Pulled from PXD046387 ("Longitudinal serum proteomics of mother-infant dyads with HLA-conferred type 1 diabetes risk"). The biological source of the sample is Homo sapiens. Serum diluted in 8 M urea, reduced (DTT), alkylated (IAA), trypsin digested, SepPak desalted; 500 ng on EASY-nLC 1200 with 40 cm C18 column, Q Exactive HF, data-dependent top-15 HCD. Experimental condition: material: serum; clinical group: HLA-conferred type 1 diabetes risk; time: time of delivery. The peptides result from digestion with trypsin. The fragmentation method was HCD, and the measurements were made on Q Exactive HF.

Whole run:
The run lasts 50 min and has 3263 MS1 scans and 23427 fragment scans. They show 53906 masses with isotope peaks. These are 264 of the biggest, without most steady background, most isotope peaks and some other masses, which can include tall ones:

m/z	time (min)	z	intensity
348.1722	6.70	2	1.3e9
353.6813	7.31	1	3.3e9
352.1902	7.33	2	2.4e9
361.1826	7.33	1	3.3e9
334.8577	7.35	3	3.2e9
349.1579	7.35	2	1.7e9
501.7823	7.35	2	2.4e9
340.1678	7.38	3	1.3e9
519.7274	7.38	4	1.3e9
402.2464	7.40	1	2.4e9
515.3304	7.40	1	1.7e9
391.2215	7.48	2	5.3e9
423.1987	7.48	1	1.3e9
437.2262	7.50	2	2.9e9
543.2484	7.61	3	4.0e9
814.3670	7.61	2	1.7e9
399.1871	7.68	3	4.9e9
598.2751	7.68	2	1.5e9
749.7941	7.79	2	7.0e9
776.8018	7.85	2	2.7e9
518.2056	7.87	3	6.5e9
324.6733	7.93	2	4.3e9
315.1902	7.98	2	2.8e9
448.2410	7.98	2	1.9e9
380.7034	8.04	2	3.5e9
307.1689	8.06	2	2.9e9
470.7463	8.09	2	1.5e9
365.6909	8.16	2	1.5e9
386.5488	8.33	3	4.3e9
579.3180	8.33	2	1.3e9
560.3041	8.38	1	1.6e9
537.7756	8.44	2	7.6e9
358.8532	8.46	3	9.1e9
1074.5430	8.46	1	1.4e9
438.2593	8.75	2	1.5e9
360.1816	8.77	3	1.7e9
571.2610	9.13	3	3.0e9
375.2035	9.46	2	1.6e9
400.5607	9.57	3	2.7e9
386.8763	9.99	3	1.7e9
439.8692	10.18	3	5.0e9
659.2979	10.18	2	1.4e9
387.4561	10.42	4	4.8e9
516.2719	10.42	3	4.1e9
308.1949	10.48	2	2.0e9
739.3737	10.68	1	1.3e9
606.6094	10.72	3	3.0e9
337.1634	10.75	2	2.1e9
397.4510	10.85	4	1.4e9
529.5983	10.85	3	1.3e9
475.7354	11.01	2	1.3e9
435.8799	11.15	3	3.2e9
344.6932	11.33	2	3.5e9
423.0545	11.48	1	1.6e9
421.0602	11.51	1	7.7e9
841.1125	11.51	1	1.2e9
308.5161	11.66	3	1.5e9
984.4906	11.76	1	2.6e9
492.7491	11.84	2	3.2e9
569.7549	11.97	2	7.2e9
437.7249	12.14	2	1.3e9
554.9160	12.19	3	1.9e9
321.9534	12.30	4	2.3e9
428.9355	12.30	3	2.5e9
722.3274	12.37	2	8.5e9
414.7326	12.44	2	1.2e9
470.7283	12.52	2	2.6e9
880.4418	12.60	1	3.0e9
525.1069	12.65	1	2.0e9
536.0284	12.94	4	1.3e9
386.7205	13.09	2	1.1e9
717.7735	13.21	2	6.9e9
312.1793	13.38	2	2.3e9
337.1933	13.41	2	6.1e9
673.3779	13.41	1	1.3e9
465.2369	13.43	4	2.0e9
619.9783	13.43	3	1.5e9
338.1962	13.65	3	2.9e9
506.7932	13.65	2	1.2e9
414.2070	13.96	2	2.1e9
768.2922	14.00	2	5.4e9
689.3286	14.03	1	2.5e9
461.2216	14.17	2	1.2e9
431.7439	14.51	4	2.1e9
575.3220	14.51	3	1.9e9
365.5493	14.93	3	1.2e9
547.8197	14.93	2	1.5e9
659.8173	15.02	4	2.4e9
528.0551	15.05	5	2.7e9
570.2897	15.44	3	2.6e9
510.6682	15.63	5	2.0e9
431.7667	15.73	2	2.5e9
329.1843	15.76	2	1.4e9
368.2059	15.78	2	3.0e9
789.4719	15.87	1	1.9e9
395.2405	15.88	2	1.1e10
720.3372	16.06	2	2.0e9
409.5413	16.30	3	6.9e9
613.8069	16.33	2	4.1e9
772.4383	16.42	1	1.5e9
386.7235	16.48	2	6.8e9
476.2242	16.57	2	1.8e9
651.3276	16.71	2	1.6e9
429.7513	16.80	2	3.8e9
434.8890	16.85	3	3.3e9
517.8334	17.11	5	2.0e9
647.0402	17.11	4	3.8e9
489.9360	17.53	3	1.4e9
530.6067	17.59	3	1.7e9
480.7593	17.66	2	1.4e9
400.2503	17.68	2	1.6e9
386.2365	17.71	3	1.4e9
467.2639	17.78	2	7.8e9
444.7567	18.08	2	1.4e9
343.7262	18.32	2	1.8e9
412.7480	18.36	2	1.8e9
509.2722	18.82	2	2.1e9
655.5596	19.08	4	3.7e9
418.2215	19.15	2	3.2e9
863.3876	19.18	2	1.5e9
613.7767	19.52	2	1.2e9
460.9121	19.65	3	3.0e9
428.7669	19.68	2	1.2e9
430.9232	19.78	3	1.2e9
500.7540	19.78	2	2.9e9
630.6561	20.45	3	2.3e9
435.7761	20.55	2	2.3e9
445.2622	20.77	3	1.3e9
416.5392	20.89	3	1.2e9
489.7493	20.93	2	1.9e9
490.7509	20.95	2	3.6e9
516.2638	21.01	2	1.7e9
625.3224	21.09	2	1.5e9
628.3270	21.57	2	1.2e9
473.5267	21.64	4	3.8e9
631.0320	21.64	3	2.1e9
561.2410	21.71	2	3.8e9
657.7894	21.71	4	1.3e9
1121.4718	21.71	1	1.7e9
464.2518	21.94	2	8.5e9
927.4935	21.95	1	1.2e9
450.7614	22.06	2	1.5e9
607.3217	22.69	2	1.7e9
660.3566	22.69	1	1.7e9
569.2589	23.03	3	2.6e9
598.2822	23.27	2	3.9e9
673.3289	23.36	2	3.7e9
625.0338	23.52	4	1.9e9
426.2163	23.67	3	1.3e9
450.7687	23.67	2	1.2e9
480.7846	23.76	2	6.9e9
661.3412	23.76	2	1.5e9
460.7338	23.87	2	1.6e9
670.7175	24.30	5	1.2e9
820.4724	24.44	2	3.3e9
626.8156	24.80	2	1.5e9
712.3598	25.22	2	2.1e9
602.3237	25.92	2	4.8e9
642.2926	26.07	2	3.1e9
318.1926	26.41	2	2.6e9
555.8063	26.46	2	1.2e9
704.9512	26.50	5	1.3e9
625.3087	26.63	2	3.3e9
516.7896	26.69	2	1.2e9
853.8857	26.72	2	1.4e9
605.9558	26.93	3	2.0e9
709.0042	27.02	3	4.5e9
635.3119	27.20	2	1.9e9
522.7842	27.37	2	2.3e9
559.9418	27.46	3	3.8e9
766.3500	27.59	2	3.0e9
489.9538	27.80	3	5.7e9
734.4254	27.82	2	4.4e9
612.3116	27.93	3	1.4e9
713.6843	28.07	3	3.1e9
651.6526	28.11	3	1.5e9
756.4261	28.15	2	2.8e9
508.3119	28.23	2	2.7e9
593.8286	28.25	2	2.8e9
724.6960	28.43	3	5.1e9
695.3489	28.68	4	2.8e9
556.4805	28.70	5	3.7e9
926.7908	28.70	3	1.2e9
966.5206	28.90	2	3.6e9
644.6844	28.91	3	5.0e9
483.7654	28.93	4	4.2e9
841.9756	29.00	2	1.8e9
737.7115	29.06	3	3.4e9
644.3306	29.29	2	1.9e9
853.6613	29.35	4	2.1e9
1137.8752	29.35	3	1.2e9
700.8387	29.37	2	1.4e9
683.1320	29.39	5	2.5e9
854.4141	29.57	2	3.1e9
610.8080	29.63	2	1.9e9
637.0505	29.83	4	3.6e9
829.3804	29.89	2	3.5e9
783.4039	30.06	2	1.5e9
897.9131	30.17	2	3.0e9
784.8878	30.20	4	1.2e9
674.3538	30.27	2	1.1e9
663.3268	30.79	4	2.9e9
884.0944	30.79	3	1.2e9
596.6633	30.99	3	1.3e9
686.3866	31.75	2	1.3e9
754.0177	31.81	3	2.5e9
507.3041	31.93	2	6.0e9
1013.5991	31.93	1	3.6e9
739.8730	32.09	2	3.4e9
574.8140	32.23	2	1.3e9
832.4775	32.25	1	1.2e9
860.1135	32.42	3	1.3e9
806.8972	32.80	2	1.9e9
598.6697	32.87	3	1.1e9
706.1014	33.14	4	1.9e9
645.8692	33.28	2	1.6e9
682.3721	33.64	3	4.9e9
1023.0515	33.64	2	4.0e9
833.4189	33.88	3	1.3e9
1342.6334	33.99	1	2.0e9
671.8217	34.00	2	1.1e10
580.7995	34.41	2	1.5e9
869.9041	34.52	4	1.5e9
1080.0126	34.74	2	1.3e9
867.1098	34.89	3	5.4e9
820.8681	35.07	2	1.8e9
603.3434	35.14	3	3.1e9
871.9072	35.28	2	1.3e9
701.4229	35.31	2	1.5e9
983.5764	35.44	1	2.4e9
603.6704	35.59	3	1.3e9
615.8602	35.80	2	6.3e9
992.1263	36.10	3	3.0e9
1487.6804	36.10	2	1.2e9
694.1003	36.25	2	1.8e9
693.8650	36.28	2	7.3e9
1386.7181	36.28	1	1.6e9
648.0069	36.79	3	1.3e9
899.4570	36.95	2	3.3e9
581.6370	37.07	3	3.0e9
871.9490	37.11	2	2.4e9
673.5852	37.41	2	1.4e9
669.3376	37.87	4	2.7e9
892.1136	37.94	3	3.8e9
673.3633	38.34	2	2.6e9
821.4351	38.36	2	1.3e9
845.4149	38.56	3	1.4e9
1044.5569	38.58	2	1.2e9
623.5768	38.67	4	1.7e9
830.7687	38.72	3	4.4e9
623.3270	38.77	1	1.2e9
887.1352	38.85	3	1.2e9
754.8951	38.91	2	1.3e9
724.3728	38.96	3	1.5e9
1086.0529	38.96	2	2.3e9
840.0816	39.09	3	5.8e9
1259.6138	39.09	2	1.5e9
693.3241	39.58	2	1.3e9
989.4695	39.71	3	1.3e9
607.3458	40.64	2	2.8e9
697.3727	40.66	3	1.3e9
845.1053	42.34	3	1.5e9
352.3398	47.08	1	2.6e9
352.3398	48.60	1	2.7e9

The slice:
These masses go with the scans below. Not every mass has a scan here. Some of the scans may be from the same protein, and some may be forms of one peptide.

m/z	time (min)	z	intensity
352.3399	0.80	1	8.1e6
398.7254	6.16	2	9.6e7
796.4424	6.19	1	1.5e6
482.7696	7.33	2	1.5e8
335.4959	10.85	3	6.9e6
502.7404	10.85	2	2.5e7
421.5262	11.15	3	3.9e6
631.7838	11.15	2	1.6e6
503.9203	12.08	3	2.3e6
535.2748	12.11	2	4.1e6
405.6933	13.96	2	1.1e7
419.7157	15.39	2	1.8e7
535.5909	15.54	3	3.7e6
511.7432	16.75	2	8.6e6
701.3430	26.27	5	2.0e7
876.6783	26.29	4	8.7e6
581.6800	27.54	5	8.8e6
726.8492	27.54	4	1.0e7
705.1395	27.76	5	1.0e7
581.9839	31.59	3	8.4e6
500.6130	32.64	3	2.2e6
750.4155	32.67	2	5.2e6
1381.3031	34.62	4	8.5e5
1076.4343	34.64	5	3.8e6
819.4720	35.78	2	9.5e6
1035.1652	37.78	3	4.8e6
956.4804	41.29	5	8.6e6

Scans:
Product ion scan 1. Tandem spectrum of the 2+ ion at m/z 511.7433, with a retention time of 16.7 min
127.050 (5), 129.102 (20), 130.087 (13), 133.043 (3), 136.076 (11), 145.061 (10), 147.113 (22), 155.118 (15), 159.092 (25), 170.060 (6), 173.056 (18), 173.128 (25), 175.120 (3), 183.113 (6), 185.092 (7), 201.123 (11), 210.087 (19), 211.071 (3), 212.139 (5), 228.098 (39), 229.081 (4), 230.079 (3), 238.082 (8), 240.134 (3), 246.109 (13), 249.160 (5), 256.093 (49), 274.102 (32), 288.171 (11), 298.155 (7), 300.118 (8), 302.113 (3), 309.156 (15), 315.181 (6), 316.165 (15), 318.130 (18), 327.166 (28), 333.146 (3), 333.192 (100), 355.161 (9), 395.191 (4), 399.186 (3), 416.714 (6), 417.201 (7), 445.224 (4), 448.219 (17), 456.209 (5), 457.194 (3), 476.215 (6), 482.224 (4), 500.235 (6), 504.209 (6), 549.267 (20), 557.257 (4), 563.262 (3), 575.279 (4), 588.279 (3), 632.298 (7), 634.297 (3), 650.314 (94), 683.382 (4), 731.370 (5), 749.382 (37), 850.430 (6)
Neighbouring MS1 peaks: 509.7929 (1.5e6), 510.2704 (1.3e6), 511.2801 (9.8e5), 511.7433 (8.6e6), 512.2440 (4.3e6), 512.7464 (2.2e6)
Peak labels:
  333.192 y2
  650.314 y5
  256.093 b3-H2O
  749.382 y6
  274.102 b3
  173.128 internal TV-CO
  159.092 imm(W)
  147.113 y1
  549.267 y4
  129.102 y1-H2O
  318.130 internal TTD
  173.056 b2
  448.219 y3
  316.165 y2-NH3
  246.109 a3
  130.087 y1-NH3
  201.123 internal TV
  145.061 a2
  355.161 b4-H2O
  300.118 internal TTD-H2O
  417.201 y7-NH3²⁺
  632.298 y5-H2O
  315.181 y2-H2O
  504.209 internal TTDW
  850.430 y7
  416.714 y7-H2O²⁺
  183.113 internal TV-H2O
  731.370 y6-H2O
  456.209 b5-H2O
  445.224 y8-H2O²⁺
  557.257 b6-H2O
  302.113 internal DW
Peptide call: DGTVTTDWK
How sure: 0.99
Source protein: von Willebrand factor (VWF, P04275)

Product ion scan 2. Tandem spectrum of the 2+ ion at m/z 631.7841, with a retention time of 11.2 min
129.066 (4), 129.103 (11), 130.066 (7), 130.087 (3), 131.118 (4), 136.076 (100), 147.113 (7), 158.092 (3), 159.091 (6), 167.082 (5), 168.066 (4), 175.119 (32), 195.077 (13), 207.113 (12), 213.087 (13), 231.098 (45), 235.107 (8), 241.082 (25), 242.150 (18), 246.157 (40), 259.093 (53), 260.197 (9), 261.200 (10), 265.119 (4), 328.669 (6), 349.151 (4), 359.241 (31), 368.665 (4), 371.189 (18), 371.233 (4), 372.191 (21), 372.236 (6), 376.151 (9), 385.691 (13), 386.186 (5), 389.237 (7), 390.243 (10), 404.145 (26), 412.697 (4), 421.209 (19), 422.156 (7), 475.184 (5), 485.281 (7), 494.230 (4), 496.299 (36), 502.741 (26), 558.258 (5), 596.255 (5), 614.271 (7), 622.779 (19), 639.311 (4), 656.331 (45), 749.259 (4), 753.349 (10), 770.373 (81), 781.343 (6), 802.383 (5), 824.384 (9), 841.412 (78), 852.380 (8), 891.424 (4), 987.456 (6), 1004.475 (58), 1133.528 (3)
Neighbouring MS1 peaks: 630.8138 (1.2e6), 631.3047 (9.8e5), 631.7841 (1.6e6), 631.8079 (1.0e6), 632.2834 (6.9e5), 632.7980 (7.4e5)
Peak labels:
  136.076 imm(Y)
  770.373 y6
  841.412 y7
  1004.475 y8
  259.093 b2
  656.331 y5
  231.098 a2
  246.157 y2
  496.299 y4
  175.119 y1
  359.241 y3
  502.741 y8²⁺
  404.145 b3-H2O
  241.082 b2-H2O
  421.209 y7²⁺
  622.779 prec-H2O²⁺
  385.691 y6²⁺
  207.113 internal YA-CO
  753.349 y6-NH3
  824.384 y7-NH3
  235.107 internal YA
  422.156 b3
  987.456 y8-NH3
  328.669 y5²⁺
  475.184 b4-H2O
  558.258 y9-H2O²⁺
  349.151 internal YAN
  494.230 y8-NH3²⁺
  412.697 y7-NH3²⁺
  749.259 b6-H2O
  158.092 y1-NH3
  1133.528 y9
Peptide call: EEYANC(cam)HLAR
How sure: 0.99
Source protein: Serotransferrin (TF, P02787)

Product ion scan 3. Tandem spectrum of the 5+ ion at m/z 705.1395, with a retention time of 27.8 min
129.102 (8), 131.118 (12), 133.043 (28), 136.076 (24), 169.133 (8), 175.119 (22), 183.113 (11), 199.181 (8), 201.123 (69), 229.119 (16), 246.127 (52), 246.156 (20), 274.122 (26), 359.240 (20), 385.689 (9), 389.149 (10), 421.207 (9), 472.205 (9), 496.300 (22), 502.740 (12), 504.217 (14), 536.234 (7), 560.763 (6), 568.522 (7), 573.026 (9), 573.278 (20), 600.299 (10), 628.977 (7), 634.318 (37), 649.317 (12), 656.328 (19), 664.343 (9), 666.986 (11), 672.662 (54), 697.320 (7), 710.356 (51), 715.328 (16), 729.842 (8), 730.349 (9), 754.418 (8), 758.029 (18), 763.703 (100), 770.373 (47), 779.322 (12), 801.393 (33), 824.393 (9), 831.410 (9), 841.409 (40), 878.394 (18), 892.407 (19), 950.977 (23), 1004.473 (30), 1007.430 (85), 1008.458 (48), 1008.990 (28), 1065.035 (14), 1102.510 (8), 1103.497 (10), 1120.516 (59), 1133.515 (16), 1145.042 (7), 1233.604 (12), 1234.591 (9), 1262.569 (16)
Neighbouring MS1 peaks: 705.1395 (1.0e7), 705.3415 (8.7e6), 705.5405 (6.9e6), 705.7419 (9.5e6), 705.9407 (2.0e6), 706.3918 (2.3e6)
Against scan 2, the neutral mass is about 2259.11 Da heavier. Shared peaks include scan 2's y5, y6, y6²⁺, y7, y7²⁺, y8, y8²⁺ and y9.
Peak labels:
  763.703 y19³⁺
  1007.430 b8
  201.123 a2
  1120.516 b9
  672.662 y17³⁺
  246.127 internal LC(cam)-CO
  710.356 y18³⁺
  770.373 y6
  841.409 y7
  634.318 y16³⁺
  801.393 y20³⁺
  1004.473 y8
  133.043 imm(C(cam))
  274.122 internal LC(cam)
  136.076 imm(Y)
  950.977 y16²⁺
  175.119 y1
  496.300 y4
  359.240 y3
  246.156 y2
  656.328 y5
  878.394 b7
  715.328 b6
  1262.569 y10
  1133.515 y9
  229.119 b2
  504.217 b8²⁺
  1065.035 y18²⁺
  1233.604 b10
  502.740 y8²⁺
  389.149 internal C(cam)LD
  1103.497 b9-NH3
  600.299 b5
  472.205 b4
  421.207 y7²⁺
  385.689 y6²⁺
  730.349 y12²⁺ 13C
  824.393 y7-NH3
  1102.510 b9-H2O
  729.842 y12²⁺
  697.320 b11²⁺
  1145.042 y19²⁺
  536.234 internal EKDY
  560.763 b9²⁺
Peptide call: N(deam)LNEKDYELLC(cam)LDGTRKPVEEYANC(cam)HLAR
How sure: 0.98
Source protein: Serotransferrin (TF, P02787)

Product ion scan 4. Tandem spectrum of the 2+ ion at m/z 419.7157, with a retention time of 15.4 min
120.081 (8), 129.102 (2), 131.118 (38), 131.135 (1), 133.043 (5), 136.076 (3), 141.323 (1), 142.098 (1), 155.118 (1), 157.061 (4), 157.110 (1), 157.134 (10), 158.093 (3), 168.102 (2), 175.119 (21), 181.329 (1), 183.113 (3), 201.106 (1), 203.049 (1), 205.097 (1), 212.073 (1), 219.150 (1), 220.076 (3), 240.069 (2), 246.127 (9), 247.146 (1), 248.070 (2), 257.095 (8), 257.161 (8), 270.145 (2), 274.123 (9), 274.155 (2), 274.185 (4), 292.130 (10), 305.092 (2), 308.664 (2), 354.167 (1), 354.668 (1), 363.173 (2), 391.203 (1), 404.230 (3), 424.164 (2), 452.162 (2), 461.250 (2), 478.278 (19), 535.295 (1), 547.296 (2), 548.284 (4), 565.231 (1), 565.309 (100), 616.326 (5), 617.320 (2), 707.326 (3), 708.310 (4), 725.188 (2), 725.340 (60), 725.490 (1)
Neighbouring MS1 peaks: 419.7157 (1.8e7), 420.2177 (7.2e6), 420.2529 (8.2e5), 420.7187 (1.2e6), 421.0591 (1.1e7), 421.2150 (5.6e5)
Peak labels:
  565.309 y5
  725.340 y6
  175.119 y1
  478.278 y4
  292.130 internal SGF
  274.123 b2
  246.127 a2
  120.081 imm(F)
  257.161 y2-NH3
  133.043 imm(C(cam))
  548.284 y5-NH3
  274.185 y2
  708.310 y6-NH3
  158.093 y1-NH3
  404.230 y3-NH3
  220.076 internal C(cam)S-CO
  707.326 y6-H2O
  363.173 y6²⁺
  547.296 y5-H2O
  274.155 y5-H2O²⁺
  248.070 internal C(cam)S
  452.162 internal C(cam)SGF
  461.250 y4-NH3
  305.092 internal C(cam)SG
  157.110 y1-H2O
  219.150 internal FV-CO
  205.097 internal GF
  247.146 internal FV
  354.167 y6-H2O²⁺
Peptide call: LC(cam)SGFVR
How sure: 0.99
Source protein: von Willebrand factor (VWF, P04275)

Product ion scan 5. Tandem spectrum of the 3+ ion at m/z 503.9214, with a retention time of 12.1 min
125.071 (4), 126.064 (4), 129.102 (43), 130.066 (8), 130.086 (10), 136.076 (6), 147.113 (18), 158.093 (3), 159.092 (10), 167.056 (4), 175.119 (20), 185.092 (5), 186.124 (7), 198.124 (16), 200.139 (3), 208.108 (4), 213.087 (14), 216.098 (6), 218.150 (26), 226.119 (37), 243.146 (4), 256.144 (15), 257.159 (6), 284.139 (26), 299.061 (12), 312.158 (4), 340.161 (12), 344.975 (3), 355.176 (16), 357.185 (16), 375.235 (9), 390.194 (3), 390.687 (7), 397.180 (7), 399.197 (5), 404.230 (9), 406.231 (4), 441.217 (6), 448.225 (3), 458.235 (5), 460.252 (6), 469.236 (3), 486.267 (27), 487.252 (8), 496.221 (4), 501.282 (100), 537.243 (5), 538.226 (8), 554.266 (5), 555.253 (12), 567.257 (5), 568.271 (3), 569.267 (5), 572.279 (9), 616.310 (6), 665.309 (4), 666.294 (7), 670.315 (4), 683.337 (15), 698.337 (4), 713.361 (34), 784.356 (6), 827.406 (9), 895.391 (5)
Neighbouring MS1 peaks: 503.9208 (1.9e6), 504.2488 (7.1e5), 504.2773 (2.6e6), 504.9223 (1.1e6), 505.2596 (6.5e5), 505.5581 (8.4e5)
Peak labels:
  501.282 y4
  129.102 y1-H2O
  226.119 b2
  713.361 y6
  218.150 y2
  284.139 internal PW
  147.113 y1
  357.185 y6²⁺
  198.124 a2
  355.176 internal PWA
  256.144 internal PW-CO
  213.087 internal PD
  340.161 b3
  555.253 b6
  130.086 y1-NH3
  159.092 imm(W)
  404.230 y3
  827.406 y7
  538.226 b6-NH3
  390.687 b8-NH3²⁺
  186.124 internal GK
  616.310 y5
  216.098 internal NT
  537.243 b6-H2O
  399.197 b8²⁺
  185.092 internal PD-CO
  567.257 internal PDPWA
  243.146 internal KN
  698.337 y13-NH3²⁺
  208.108 b2-H2O
  496.221 internal PDPW
  390.194 b8-H2O²⁺
  200.139 y2-H2O
Peptide call: PQNTGGKNPDPWAK
How sure: 0.99
Source protein: Serotransferrin (TF, P02787)

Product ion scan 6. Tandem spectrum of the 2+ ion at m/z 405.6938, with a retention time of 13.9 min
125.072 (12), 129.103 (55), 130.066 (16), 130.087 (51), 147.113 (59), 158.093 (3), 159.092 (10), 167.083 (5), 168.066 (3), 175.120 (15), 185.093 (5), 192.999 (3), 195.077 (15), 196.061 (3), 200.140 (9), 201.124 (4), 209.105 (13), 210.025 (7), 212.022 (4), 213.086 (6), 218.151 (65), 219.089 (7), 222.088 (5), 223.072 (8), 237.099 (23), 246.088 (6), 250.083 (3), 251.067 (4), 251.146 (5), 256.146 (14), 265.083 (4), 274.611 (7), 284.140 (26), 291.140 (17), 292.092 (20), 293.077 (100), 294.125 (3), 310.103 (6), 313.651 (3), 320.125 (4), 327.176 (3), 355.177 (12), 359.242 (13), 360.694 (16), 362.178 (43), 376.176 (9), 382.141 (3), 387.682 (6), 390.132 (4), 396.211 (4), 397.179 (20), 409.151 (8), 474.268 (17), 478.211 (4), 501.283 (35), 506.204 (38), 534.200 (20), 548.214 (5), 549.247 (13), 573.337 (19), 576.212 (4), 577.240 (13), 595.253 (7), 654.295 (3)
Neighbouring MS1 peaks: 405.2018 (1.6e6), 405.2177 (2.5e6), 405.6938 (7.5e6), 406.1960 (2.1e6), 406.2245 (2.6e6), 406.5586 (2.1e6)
Peak labels:
  293.077 b3-NH3
  218.151 y2
  147.113 y1
  129.103 y1-H2O
  130.087 y1-NH3
  501.283 y4
  284.140 internal PW
  292.092 b3-H2O
  397.179 prec-NH3²⁺
  195.077 b2
  256.146 internal PW-CO
  355.177 internal PWA
  159.092 imm(W)
  200.140 y2-H2O
  213.086 internal PD
  310.103 b3
  185.093 internal PD-CO
  167.083 a2
  251.146 y4²⁺
  201.124 y2-NH3
  576.212 b5-NH3
  390.132 b4-NH3
Peptide call: N(-nh3)PDPWAK
How sure: 0.40
Also possible: none of these, 0.60
Source protein: Serotransferrin (TF, P02787), if the peptide is right

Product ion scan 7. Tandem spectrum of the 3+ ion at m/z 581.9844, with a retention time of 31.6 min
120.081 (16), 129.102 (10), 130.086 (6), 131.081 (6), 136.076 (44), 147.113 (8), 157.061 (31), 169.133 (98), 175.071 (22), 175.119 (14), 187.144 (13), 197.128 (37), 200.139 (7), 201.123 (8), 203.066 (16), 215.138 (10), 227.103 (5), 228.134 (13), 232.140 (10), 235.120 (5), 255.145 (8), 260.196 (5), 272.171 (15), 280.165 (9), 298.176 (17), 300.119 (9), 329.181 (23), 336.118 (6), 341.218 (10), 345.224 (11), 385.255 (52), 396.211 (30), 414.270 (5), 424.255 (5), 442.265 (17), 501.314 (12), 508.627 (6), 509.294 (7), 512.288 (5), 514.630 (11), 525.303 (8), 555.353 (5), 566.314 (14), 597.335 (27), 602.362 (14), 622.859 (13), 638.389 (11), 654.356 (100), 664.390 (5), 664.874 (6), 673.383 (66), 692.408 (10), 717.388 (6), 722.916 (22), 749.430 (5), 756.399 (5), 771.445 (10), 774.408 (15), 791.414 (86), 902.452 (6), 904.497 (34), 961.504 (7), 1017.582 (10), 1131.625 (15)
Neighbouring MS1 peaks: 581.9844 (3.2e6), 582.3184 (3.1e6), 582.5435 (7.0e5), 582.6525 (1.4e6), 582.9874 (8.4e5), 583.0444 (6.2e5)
Peak labels:
  654.356 y6
  169.133 internal PV-CO
  791.414 y7
  673.383 y12²⁺
  385.255 y3
  197.128 internal PV
  904.497 y8
  396.211 y7²⁺
  597.335 y5
  329.181 internal TLN
  722.916 y13²⁺
  175.071 a2
  298.176 internal PVT
  442.265 internal TLNL
  203.066 b2
  1131.625 y10
  272.171 y2
  566.314 y10²⁺
  175.119 y1
  228.134 internal LN
  622.859 y11²⁺
  187.144 internal TL-CO
  514.630 y14³⁺
  638.389 internal PVTLNL
  1017.582 y9
  771.445 y14²⁺
  341.218 internal LNL
  215.138 internal TL
  300.119 b3
  280.165 internal PVT-H2O
  201.123 internal VT
  255.145 y2-NH3
  525.303 internal PVTLN
  509.294 y9²⁺
  200.139 internal LN-CO
  664.874 y12-NH3²⁺
Peptide call: SDPVTLNLLHGPDLPR
How sure: 0.99
Source protein: a variant or close relative of Pregnancy-specific beta-1-glycoprotein 9 (PSG9, Q00887)

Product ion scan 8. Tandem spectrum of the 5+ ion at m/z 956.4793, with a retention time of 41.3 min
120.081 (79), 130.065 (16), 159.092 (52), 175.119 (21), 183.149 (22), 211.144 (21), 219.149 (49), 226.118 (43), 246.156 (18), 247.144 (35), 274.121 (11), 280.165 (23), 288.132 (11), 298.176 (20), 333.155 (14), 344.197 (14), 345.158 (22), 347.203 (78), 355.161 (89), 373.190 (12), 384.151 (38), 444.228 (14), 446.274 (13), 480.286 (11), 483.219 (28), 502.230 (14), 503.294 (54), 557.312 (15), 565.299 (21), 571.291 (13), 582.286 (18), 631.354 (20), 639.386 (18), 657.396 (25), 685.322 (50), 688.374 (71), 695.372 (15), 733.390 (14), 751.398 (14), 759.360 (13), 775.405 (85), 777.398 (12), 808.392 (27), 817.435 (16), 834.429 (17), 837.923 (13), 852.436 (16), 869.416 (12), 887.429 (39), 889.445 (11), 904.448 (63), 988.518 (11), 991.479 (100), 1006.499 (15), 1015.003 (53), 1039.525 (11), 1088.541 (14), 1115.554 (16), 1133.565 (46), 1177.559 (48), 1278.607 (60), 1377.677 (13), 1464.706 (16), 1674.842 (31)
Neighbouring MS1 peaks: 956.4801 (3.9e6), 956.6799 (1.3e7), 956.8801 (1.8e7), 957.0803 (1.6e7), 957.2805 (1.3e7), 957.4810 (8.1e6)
Peak labels: -
Peptide call: none found

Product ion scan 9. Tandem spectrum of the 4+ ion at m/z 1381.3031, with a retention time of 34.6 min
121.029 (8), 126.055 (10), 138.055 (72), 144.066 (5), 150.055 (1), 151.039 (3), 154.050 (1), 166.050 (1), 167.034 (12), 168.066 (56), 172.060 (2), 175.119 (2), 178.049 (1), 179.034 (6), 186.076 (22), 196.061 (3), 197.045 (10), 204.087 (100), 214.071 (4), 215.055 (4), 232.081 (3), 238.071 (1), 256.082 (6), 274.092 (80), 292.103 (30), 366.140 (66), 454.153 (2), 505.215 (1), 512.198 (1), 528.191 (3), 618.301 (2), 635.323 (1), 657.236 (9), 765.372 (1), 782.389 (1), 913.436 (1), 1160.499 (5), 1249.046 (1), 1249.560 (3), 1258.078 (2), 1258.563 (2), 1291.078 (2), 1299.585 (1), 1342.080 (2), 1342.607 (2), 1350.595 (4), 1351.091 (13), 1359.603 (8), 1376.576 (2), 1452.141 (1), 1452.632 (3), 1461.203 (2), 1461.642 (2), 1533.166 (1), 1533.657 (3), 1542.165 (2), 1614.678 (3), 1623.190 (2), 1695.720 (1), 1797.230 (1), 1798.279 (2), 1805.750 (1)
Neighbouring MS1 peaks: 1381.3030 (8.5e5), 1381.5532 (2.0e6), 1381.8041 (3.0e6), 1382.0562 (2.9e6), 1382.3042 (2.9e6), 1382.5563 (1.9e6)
Peak labels:
  204.087 HexNAc oxonium
  274.092 NeuAc-H2O oxonium
  138.055 HexNAc fragment oxonium
  366.140 HexHexNAc oxonium
  168.066 HexNAc-2H2O oxonium
  292.103 NeuAc oxonium
  186.076 HexNAc-H2O oxonium
  657.236 HexHexNAcNeuAc oxonium
  1359.603 Y1²⁺
  1160.499 y9
  144.066 HexNAc fragment oxonium
  528.191 Hex2HexNAc oxonium
  1376.576 y11
  1542.165 Y3²⁺
  1623.190 Y4²⁺
  1258.078 Y0²⁺
  618.301 b5-NH3
  175.119 y1
  635.323 b5
  512.198 HexHexNAcFuc oxonium
  505.215 b4-NH3
  765.372 b6-NH3
  782.389 b6
  913.436 y7
Peptide call: QQQHLFGSNVTDC(cam)SGNFC(cam)LFR and an N-glycan of composition HexNAc5Hex6Fuc1NeuAc3 (+3007.058 Da), position not fixed by the fragments
How sure: 0.90
Source protein: Serotransferrin (TF, P02787)

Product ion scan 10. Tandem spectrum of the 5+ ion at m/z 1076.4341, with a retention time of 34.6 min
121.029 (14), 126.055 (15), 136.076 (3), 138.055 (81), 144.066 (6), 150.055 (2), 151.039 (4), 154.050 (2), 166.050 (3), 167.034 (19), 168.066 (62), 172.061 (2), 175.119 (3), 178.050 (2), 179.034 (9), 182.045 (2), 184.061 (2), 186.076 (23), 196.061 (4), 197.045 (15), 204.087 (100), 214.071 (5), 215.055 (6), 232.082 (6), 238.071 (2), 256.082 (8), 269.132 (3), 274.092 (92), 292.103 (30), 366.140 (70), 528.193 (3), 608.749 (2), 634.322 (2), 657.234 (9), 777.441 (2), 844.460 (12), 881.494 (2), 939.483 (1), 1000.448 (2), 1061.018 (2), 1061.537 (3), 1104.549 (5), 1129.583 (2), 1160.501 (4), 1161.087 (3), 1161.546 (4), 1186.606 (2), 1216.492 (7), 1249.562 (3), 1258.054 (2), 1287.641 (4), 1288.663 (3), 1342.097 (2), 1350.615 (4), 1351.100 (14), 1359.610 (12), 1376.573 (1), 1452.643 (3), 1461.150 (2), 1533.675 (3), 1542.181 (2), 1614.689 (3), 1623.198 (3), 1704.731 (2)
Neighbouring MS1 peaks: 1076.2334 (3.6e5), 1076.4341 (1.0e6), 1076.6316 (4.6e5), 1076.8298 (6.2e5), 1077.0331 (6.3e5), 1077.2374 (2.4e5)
Peak labels: -
Peptide call: no reliable match

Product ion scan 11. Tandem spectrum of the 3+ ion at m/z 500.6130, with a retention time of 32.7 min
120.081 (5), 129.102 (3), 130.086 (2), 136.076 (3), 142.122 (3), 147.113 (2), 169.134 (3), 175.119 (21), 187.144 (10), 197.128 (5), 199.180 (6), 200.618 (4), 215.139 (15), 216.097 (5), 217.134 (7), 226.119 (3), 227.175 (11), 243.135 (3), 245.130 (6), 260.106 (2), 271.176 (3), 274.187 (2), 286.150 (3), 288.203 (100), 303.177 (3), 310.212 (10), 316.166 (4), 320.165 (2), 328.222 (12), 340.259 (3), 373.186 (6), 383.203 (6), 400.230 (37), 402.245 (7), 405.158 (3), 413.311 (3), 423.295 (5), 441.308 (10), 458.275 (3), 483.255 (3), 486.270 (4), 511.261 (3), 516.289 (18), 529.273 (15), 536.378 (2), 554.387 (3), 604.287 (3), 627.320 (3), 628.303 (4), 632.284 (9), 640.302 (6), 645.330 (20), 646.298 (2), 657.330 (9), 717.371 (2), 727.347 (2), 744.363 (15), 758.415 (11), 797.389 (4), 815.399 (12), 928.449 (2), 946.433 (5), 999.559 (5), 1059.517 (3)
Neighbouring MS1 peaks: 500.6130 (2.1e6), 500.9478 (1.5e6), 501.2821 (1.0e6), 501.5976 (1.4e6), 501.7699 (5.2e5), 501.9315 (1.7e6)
Peak labels:
  400.230 y3
  175.119 y1
  529.273 y4
  744.363 y6
  215.139 b2
  328.222 b3
  815.399 y7
  227.175 internal LL
  187.144 a2
  441.308 b4
  310.212 b3-H2O
  657.330 y5
  245.130 internal LM
  199.180 internal LL-CO
  383.203 y3-NH3
  640.302 y5-NH3
  946.433 y8
  216.097 internal SQ
  423.295 b4-H2O
  197.128 b2-H2O
  200.618 y3²⁺
  316.166 internal LMA
  797.389 y7-H2O
  554.387 b5
  413.311 a4
  226.119 internal PQ
  340.259 internal LLL
  511.261 y4-H2O
  303.177 y2
  286.150 y2-NH3
  1059.517 y9
  320.165 y5-H2O²⁺
  536.378 b5-H2O
Peptide call: ITLLLMASQEPQR
How sure: 0.99
Source protein: von Willebrand factor (VWF, P04275)

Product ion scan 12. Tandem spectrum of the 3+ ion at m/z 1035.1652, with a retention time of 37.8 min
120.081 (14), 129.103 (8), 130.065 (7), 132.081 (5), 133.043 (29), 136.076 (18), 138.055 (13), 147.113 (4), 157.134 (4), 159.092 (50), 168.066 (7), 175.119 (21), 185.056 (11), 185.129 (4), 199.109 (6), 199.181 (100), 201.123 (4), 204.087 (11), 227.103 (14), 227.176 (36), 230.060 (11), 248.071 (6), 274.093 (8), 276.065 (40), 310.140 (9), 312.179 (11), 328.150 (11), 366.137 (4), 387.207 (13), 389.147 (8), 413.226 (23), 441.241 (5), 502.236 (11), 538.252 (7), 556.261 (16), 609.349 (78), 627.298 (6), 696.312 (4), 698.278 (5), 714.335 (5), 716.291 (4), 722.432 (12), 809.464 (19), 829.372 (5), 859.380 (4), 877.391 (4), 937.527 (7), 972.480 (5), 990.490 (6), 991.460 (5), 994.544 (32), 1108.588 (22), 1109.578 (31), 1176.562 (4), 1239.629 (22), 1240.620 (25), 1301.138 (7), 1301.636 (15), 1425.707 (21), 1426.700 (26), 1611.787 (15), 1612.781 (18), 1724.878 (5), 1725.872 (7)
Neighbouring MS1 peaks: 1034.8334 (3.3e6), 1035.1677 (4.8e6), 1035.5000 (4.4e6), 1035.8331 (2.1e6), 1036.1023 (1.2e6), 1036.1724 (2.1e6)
Peak labels:
  199.181 a2
  609.349 y5
  159.092 imm(W)
  276.065 internal C(cam)D
  227.176 b2
  994.544 y9
  133.043 imm(C(cam))
  1426.700 y12 13C
  413.226 y3
  1239.629 y11
  1108.588 y10
  175.119 y1
  1425.707 y12
  809.464 y7
  136.076 imm(Y)
  1612.781 y13 13C
  556.261 internal PETLD
  1301.636 y22²⁺ 13C
  1611.787 y13
  227.103 internal PE
  387.207 b3
  722.432 y6
  328.150 internal PET
  312.179 y2
  502.236 b4
  310.140 internal PET-H2O
  389.147 internal IC(cam)D
  1301.138 y22²⁺
  937.527 y8
  1725.872 y14 13C
  627.298 internal PETLDA
  199.109 internal PE-CO
  248.071 internal C(cam)D-CO
  1724.878 y14
  829.372 b7
  201.123 internal SL
Peptide call: LIC(cam)DPETLDASYLWWMNGQSLPVTHR via the M+1 peak
How sure: 0.85
Also possible: none of these, 0.15
Source protein: Pregnancy-specific beta-1-glycoprotein 9 (PSG9, Q00887)

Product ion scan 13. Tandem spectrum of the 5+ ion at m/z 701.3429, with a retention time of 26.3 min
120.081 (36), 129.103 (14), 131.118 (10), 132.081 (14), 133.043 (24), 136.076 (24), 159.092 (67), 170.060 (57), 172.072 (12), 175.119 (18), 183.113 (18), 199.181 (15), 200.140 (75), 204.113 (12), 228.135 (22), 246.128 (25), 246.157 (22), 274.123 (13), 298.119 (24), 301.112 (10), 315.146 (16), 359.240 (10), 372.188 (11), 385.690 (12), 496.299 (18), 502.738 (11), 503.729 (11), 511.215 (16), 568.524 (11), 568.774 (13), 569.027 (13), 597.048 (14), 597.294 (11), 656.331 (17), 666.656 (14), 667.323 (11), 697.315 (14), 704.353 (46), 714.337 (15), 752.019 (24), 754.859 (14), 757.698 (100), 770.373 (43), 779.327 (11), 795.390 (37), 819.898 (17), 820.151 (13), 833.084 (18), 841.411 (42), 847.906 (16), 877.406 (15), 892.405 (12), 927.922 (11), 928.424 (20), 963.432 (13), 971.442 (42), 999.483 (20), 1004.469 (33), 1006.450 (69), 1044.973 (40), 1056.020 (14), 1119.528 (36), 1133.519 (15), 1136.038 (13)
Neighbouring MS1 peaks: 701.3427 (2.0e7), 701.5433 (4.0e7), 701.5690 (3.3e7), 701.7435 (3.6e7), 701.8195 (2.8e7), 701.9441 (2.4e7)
Peak labels:
  757.698 y19³⁺
  200.140 a2
  1006.450 b8
  704.353 y18³⁺
  770.373 y6
  841.411 y7
  795.390 y20³⁺
  1119.528 b9
  1004.469 y8
  246.128 internal LC(cam)-CO
  133.043 imm(C(cam))
  136.076 imm(Y)
  228.135 b2
  246.157 y2
  999.483 y17²⁺
  496.299 y4
  833.084 y21³⁺
  175.119 y1
  656.331 y5
  877.406 b7
  714.337 b6
  1133.519 y9
  666.656 y17³⁺
  1056.020 y18²⁺
  697.315 b6-NH3
  1136.038 y19²⁺
  274.123 internal LC(cam)
  385.690 y6²⁺
  503.729 b8²⁺
  372.188 internal NEK
  502.738 y8²⁺
  359.240 y3
Peptide call: NLNEKDYELLC(cam)LD(-h2o)GTRKPVEEYANC(cam)HLAR
How sure: 0.40
Also possible: NLNEKDYELLC(cam)LDGT(-h2o)RKPVEEYANC(cam)HLAR, 0.25; NLNEKDYELLC(cam)LDGTRKPVE(-h2o)EYANC(cam)HLAR, 0.15; none of these, 0.20
Source protein: Serotransferrin (TF, P02787), if the peptide is right

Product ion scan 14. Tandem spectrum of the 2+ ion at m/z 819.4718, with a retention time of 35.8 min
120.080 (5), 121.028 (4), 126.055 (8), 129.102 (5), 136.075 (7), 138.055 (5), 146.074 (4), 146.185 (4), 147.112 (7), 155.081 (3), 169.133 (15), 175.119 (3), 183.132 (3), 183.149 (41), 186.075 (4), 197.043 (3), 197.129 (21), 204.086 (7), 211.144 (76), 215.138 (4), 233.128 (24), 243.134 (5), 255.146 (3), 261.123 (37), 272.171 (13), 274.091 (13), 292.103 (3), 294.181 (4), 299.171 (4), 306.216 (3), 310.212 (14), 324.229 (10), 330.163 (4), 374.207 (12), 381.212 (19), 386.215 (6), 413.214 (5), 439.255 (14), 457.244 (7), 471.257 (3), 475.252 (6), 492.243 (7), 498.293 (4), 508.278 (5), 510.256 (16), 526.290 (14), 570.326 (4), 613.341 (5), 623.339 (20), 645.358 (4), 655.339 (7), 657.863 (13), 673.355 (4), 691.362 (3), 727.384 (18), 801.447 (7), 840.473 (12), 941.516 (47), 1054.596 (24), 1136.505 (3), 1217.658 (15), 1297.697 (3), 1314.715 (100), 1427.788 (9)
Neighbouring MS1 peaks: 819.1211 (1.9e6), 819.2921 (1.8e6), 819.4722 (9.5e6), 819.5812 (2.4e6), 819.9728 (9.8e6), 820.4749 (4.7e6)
Peak labels:
  1314.715 y11
  211.144 b2
  941.516 y8
  183.149 a2
  261.123 internal PY
  1054.596 y9
  233.128 internal PY-CO
  197.129 internal IT-H2O
  727.384 y6
  1217.658 y10
  272.171 y2
  657.863 y11²⁺
  374.207 internal IPY
  840.473 y7
  324.229 b3
  1427.788 y12
  136.075 imm(Y)
  386.215 y3
  475.252 internal PYIT
  613.341 y5
  215.138 internal IT
  471.257 y8²⁺
  175.119 y1
  306.216 b3-H2O
  1297.697 y11-NH3
  255.146 y2-NH3
Peptide call: LPIPYITINNLNPR
How sure: 0.99
Source protein: Pregnancy-specific beta-1-glycoprotein 9 (PSG9, Q00887)

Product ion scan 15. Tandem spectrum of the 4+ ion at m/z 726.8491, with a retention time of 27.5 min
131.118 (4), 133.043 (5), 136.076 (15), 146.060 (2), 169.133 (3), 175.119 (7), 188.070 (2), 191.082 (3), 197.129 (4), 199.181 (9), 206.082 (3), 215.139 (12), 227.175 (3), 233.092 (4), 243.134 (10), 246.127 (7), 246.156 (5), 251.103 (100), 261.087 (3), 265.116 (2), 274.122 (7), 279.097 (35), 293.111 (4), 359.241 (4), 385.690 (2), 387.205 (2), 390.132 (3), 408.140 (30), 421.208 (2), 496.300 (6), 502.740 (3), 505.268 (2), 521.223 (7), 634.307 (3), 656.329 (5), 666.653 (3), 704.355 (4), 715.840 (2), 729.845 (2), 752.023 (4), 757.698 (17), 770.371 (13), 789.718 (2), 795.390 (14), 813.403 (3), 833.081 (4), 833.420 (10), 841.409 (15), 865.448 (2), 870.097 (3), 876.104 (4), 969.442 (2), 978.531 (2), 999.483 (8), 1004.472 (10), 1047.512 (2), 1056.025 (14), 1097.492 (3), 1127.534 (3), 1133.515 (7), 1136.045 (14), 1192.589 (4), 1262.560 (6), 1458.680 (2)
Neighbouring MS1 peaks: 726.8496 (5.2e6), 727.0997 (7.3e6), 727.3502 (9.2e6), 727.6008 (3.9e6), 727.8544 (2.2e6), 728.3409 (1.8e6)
Against scan 2, this peptide measures about 1641.81 Da heavier. The peaks in common include that scan's y5, y6, y6²⁺, y7, y7²⁺, y8, y8²⁺ and y9.
Peak labels:
  251.103 a2
  279.097 b2
  408.140 b3
  757.698 y19³⁺
  136.076 imm(Y)
  841.409 y7
  1136.045 y19²⁺
  795.390 y20³⁺
  1056.025 y18²⁺
  770.371 y6
  215.139 internal EL-CO
  243.134 internal EL
  833.420 y21³⁺ 13C
  1004.472 y8
  199.181 internal LL-CO
  999.483 y17²⁺
  175.119 y1
  246.127 internal LC(cam)-CO
  1133.515 y9
  274.122 internal LC(cam)
  521.223 b4
  496.300 y4
  1262.560 y10
  656.329 y5
  133.043 imm(C(cam))
  246.156 y2
  197.129 internal PV
  359.241 y3
  1192.589 y20²⁺
  876.104 y22³⁺
  704.355 y18³⁺
  833.081 y21³⁺
  293.111 internal YE
  813.403 b14-NH3²⁺
  169.133 internal PV-CO
  1127.534 y19-NH3²⁺
  502.740 y8²⁺
  227.175 internal LL
  634.307 b5
  261.087 b2-H2O
  666.653 y17³⁺
  390.132 b3-H2O
  421.208 y7²⁺
  1047.512 y18-NH3²⁺
  387.205 internal LLC(cam)
  729.845 y12²⁺
  265.116 internal YE-CO
  1458.680 y12
  385.690 y6²⁺
Peptide call: DYELLC(cam)LD(-h2o)GTRKPVEEYANC(cam)HLAR
How sure: 0.55
Also possible: DYELLC(cam)LDGT(-h2o)RKPVEEYANC(cam)HLAR, 0.30; none of these, 0.15
Source protein: Serotransferrin (TF, P02787)

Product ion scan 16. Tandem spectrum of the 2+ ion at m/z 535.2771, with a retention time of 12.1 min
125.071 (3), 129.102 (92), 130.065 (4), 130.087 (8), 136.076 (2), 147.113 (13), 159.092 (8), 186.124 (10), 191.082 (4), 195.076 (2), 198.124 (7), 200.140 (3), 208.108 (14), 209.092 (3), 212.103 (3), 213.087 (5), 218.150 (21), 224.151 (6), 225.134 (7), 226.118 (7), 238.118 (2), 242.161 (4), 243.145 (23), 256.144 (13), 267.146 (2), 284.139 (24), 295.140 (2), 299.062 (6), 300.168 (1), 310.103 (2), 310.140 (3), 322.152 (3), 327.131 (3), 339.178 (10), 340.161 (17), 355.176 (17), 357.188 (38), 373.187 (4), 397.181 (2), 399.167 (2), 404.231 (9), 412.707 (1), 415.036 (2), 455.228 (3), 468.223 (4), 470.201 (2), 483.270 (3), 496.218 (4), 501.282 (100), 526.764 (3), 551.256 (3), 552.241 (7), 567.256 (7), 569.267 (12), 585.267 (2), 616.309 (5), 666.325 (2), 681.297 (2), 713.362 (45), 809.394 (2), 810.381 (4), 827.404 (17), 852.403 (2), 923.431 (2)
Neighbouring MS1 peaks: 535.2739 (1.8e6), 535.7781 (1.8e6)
Relative to scan 5, this peptide measures about 440.20 Da lighter. The two peak together, so the shorter may have broken off the longer in the ion source. Shared peaks include that scan's y1, y2, y3, y4, y5, y6 and y7.
Peak labels:
  501.282 y4
  129.102 y1-H2O
  713.362 y6
  357.188 b4
  284.139 internal PW
  243.145 b3
  218.150 y2
  827.404 y7
  340.161 b4-NH3
  355.176 internal PWA
  147.113 y1
  256.144 internal PW-CO
  569.267 b6
  186.124 internal GK
  339.178 b4-H2O
  404.231 y3
  130.087 y1-NH3
  159.092 imm(W)
  225.134 b3-H2O
  552.241 b6-NH3
  567.256 internal PDPWA
  226.118 b3-NH3
  616.309 y5
  213.087 internal PD
  496.218 internal PDPW
  810.381 y7-NH3
  200.140 y2-H2O
  327.131 internal NPD
  212.103 internal NP
  483.270 y4-H2O
  310.140 internal PDP
  455.228 internal KNPD
  526.764 prec-NH3²⁺
  551.256 b6-H2O
  809.394 y7-H2O
  852.403 b8
  470.201 internal DPWA
  666.325 b7
  923.431 b9
  399.167 internal DPW
  300.168 internal GKN
Peptide call: GGKNPDPWAK
How sure: 0.99
Source protein: Serotransferrin (TF, P02787)

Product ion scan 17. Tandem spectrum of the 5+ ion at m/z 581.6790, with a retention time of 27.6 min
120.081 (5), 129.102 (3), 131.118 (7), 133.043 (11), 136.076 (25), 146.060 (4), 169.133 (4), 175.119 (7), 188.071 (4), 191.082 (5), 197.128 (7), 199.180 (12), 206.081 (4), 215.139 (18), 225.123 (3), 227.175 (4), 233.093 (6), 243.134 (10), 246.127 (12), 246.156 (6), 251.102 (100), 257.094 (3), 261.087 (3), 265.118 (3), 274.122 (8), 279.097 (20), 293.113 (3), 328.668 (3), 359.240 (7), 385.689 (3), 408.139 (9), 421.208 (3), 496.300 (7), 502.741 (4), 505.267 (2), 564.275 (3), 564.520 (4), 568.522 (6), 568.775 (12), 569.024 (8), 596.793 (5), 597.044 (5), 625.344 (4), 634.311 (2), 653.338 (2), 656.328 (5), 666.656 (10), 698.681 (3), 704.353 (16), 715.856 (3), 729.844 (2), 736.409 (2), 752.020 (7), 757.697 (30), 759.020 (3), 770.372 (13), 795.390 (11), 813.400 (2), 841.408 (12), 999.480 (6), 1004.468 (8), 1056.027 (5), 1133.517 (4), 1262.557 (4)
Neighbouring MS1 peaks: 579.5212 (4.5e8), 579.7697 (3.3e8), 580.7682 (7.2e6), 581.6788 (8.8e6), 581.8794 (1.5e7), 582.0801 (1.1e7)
Against scan 2, the neutral mass is about 1641.80 Da heavier. Recurring here: scan 2's y5²⁺, y6, y6²⁺, y7, y7²⁺, y8, y8²⁺ and y9.
Peak labels:
  251.102 a2
  757.697 y19³⁺
  136.076 imm(Y)
  279.097 b2
  215.139 internal EL-CO
  704.353 y18³⁺
  770.372 y6
  199.180 internal LL-CO
  841.408 y7
  246.127 internal LC(cam)-CO
  795.390 y20³⁺
  133.043 imm(C(cam))
  666.656 y17³⁺
  243.134 internal EL
  408.139 b3
  1004.468 y8
  274.122 internal LC(cam)
  359.240 y3
  197.128 internal PV
  496.300 y4
  175.119 y1
  246.156 y2
  999.480 y17²⁺
  1056.027 y18²⁺
  656.328 y5
  1133.517 y9
  1262.557 y10
  502.741 y8²⁺
  227.175 internal LL
  169.133 internal PV-CO
  261.087 b2-H2O
  385.689 y6²⁺
  265.118 internal YE-CO
  328.668 y5²⁺
  225.123 internal EL-H2O
  421.208 y7²⁺
  293.113 internal YE
  634.311 b5
  729.844 y12²⁺
  813.400 b14-NH3²⁺
Peptide call: DYELLC(cam)LD(-h2o)GTRKPVEEYANC(cam)HLAR
How sure: 0.50
Also possible: DYELLC(cam)LDGT(-h2o)RKPVEEYANC(cam)HLAR, 0.30; none of these, 0.20
Source protein: Serotransferrin (TF, P02787)

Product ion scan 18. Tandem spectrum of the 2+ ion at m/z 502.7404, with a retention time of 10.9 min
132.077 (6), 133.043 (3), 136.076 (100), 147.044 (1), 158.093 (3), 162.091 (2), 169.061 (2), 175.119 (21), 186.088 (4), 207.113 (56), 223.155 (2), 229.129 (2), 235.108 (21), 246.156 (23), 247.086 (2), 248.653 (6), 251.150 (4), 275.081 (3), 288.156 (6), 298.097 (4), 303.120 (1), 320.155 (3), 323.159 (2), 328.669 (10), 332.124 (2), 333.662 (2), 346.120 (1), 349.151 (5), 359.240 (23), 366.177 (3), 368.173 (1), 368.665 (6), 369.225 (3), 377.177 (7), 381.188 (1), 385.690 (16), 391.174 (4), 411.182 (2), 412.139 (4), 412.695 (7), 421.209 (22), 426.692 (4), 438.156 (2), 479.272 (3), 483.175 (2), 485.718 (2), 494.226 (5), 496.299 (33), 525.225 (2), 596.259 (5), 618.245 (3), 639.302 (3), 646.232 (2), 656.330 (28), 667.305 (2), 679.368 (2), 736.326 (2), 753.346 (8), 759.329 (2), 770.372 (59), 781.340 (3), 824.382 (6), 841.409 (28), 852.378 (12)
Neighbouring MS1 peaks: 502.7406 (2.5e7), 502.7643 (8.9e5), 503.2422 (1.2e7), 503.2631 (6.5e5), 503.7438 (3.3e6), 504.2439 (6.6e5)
Relative to scan 2, the neutral mass is about 258.09 Da lighter. Recurring here: scan 2's y3, y4, y5, y5²⁺, y6, y6²⁺, y7 and y7²⁺.
Peak labels:
  136.076 imm(Y)
  770.372 y6
  207.113 a2
  496.299 y4
  656.330 y5
  841.409 y7
  359.240 y3
  246.156 y2
  421.209 y7²⁺
  175.119 y1
  235.108 b2
  385.690 y6²⁺
  328.669 y5²⁺
  753.346 y6-NH3
  412.695 y7-NH3²⁺
  377.177 y6-NH3²⁺
  248.653 y4²⁺
  824.382 y7-NH3
  494.226 prec-NH3²⁺
  349.151 b3
  298.097 internal C(cam)H
  251.150 internal HL
  412.139 internal NC(cam)H
  186.088 internal AN
  639.302 y5-NH3
  275.081 internal NC(cam)
  158.093 y1-NH3
  133.043 imm(C(cam))
  479.272 y4-NH3
  320.155 y5-NH3²⁺
  525.225 internal NC(cam)HL
  483.175 internal ANC(cam)H
  411.182 internal C(cam)HL
  759.329 b6
  247.086 internal NC(cam)-CO
  229.129 y2-NH3
  223.155 internal HL-CO
  332.124 b3-NH3
  346.120 internal ANC(cam)
Peptide call: YANC(cam)HLAR
How sure: 0.99
Source protein: Serotransferrin (TF, P02787)

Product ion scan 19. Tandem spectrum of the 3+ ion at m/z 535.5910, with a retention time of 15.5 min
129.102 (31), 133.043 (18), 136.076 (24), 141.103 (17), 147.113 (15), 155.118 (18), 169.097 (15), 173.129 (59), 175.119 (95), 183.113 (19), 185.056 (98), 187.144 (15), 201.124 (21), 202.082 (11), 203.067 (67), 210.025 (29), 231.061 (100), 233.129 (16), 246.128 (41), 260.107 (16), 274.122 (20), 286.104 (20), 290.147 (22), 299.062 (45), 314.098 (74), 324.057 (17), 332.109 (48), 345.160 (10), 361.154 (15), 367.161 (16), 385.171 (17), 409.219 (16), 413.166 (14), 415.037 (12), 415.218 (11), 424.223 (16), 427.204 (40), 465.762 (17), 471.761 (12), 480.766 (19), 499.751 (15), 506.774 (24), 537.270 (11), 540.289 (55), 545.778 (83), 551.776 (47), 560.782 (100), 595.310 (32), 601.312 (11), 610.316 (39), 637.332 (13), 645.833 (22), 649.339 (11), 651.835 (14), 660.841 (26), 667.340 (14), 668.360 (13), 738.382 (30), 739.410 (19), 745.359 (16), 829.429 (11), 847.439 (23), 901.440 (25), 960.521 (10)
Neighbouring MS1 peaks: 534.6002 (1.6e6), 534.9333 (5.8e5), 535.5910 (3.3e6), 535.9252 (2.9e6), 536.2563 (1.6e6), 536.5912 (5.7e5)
Peak labels: -
Peptide call: none found

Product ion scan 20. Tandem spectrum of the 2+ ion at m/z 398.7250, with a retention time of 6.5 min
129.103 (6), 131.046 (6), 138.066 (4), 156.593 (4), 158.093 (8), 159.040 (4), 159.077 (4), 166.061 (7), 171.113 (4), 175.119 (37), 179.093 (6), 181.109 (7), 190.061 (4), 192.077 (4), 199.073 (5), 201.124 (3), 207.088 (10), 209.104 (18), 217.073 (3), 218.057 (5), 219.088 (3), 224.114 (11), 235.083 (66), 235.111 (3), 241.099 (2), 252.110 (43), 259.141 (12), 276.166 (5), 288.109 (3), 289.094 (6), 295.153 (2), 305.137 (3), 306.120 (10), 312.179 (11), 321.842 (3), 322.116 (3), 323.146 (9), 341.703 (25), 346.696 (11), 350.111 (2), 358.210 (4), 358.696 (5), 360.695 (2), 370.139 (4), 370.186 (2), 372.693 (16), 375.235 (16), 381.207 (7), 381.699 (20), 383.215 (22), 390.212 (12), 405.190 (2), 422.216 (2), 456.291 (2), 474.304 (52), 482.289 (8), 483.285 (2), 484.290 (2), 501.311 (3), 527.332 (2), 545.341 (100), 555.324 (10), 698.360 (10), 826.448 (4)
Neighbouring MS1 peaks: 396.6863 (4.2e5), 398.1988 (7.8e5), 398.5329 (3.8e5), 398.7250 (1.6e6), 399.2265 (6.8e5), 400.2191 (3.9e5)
Peak labels:
  545.341 y5
  235.083 b2-NH3
  474.304 y4
  252.110 b2
  175.119 y1
  341.703 y6²⁺
  209.104 internal HA
  375.235 y3
  390.212 prec-NH3²⁺
  259.141 y2-NH3
  224.114 a2
  306.120 b3-NH3
  323.146 b3
  158.093 y1-NH3
  181.109 internal HA-CO
  276.166 y2
  358.210 y3-NH3
  171.113 internal AV
  201.124 internal VT
  305.137 b3-H2O
  456.291 y4-H2O
  295.153 a3
  527.332 y5-H2O
  422.216 b4
  405.190 b4-NH3
Peptide call: NHAVVTR
How sure: 0.99
Source protein: Serotransferrin (TF, P02787)

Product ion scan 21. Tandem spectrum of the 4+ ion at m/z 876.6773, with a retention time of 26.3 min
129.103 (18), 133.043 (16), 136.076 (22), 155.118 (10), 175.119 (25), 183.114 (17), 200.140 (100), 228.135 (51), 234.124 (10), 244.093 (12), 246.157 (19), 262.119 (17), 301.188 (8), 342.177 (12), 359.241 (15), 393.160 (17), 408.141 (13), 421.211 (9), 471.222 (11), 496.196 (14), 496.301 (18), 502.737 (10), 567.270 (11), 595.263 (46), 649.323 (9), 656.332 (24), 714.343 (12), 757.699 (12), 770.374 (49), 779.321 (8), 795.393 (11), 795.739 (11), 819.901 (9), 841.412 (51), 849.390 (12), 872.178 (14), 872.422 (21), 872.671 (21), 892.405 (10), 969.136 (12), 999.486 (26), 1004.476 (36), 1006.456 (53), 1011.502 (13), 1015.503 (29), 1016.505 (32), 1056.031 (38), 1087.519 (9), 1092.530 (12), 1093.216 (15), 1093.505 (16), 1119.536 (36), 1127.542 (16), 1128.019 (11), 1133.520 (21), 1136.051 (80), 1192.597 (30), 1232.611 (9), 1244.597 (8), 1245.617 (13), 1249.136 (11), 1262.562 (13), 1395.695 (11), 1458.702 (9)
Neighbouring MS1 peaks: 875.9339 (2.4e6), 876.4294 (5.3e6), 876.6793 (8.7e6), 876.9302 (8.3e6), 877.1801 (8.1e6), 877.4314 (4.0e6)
Peak labels: -
Peptide call: unknown

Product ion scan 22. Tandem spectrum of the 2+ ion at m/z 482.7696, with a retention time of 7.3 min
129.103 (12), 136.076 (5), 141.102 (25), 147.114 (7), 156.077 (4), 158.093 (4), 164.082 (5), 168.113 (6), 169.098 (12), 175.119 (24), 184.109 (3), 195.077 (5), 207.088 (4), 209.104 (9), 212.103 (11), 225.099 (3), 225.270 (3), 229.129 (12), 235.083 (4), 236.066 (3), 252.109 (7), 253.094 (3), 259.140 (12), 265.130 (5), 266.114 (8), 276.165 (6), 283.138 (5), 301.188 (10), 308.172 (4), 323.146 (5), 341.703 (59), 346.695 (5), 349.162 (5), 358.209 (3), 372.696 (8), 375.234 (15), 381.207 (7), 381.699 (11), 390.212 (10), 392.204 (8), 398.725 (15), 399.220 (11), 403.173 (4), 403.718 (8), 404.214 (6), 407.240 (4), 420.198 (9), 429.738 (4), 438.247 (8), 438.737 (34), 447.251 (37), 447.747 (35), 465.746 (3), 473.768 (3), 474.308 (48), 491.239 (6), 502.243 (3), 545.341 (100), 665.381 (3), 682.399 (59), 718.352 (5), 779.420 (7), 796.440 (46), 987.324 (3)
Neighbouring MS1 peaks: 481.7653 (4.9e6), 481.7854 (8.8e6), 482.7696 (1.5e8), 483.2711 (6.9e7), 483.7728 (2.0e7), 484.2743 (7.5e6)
Against scan 20, the neutral mass is about 168.09 Da heavier. Shared peaks include that scan's y1, y2, y3, y4, y5 and y6²⁺. Shifted by that mass: that scan's b2 to 420.198 (b4 here), b3 to 491.239 (b5 here).
Peak labels:
  545.341 y5
  682.399 y6
  341.703 y6²⁺
  474.308 y4
  796.440 y7
  447.251 y8²⁺
  438.737 y8-NH3²⁺
  141.102 a2
  175.119 y1
  375.234 y3
  398.725 y7²⁺
  259.140 y2-NH3
  169.098 b2
  212.103 internal PN
  390.212 y7-NH3²⁺
  420.198 b4
  209.104 internal HA
  438.247 y8-H2O²⁺
  392.204 a4
  266.114 b3-NH3
  252.109 internal NH
  779.420 y7-NH3
  491.239 b5
  276.165 y2
  265.130 b3-H2O
  323.146 internal NHA
  283.138 b3
  349.162 internal PNH
  158.093 y1-NH3
  403.173 b4-NH3
  308.172 internal HAV
  407.240 internal HAVV
  184.109 internal PN-CO
  473.768 prec-H2O²⁺
  358.209 y3-NH3
  665.381 y6-NH3
Peptide call: APNHAVVTR
How sure: 0.99
Source protein: Serotransferrin (TF, P02787)

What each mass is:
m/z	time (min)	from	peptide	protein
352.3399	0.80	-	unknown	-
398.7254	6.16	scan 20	NHAVVTR	TF
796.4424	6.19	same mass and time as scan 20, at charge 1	NHAVVTR	TF
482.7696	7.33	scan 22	APNHAVVTR	TF
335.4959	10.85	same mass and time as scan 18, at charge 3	YANC(cam)HLAR	TF
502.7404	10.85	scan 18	YANC(cam)HLAR	TF
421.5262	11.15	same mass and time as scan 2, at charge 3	EEYANC(cam)HLAR	TF
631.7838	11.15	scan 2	EEYANC(cam)HLAR	TF
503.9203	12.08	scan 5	PQNTGGKNPDPWAK	TF
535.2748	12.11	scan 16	GGKNPDPWAK	TF
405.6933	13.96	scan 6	N(-nh3)PDPWAK (only a guess)	TF, if the peptide is right
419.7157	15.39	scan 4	LC(cam)SGFVR	VWF
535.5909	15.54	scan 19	unknown	-
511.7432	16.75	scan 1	DGTVTTDWK	VWF
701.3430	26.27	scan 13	NLNEKDYELLC(cam)LD(-h2o)GTRKPVEEYANC(cam)HLAR (only a guess)	TF, if the peptide is right
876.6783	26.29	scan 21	unknown	-
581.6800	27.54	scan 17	DYELLC(cam)LD(-h2o)GTRKPVEEYANC(cam)HLAR (site uncertain)	TF
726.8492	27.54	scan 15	DYELLC(cam)LD(-h2o)GTRKPVEEYANC(cam)HLAR (site uncertain)	TF
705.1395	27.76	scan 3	N(deam)LNEKDYELLC(cam)LDGTRKPVEEYANC(cam)HLAR	TF
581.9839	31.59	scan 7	SDPVTLNLLHGPDLPR	a variant or close relative of PSG9
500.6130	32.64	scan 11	ITLLLMASQEPQR	VWF
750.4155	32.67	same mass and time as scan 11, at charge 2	ITLLLMASQEPQR	VWF
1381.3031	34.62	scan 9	QQQHLFGSNVTDC(cam)SGNFC(cam)LFR with an N-glycan of composition HexNAc5Hex6Fuc1NeuAc3 (+3007.058 Da) (unlocalised)	TF
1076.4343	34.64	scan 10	unknown	-
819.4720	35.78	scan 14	LPIPYITINNLNPR	PSG9
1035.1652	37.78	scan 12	LIC(cam)DPETLDASYLWWMNGQSLPVTHR via the M+1 peak	PSG9
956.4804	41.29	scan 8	unknown	-

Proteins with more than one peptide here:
- Scans 1, 4 and 11: 3 peptides of von Willebrand factor (VWF, P04275). These scans cover residues 1380-1392, 1871-1877 and 2100-2108 of its 2813 residues.
- Scans 2, 3, 5, 9, 15, 16, 17, 18, 20 and 22: 9 peptides of Serotransferrin (TF, P02787). These scans cover residues 558-609 and 622-642 of its 698 residues. Scans 6 and 13 may belong here too.
- Scans 7, 12 and 14: 3 peptides of Pregnancy-specific beta-1-glycoprotein 9 (PSG9, Q00887) or of its close relatives.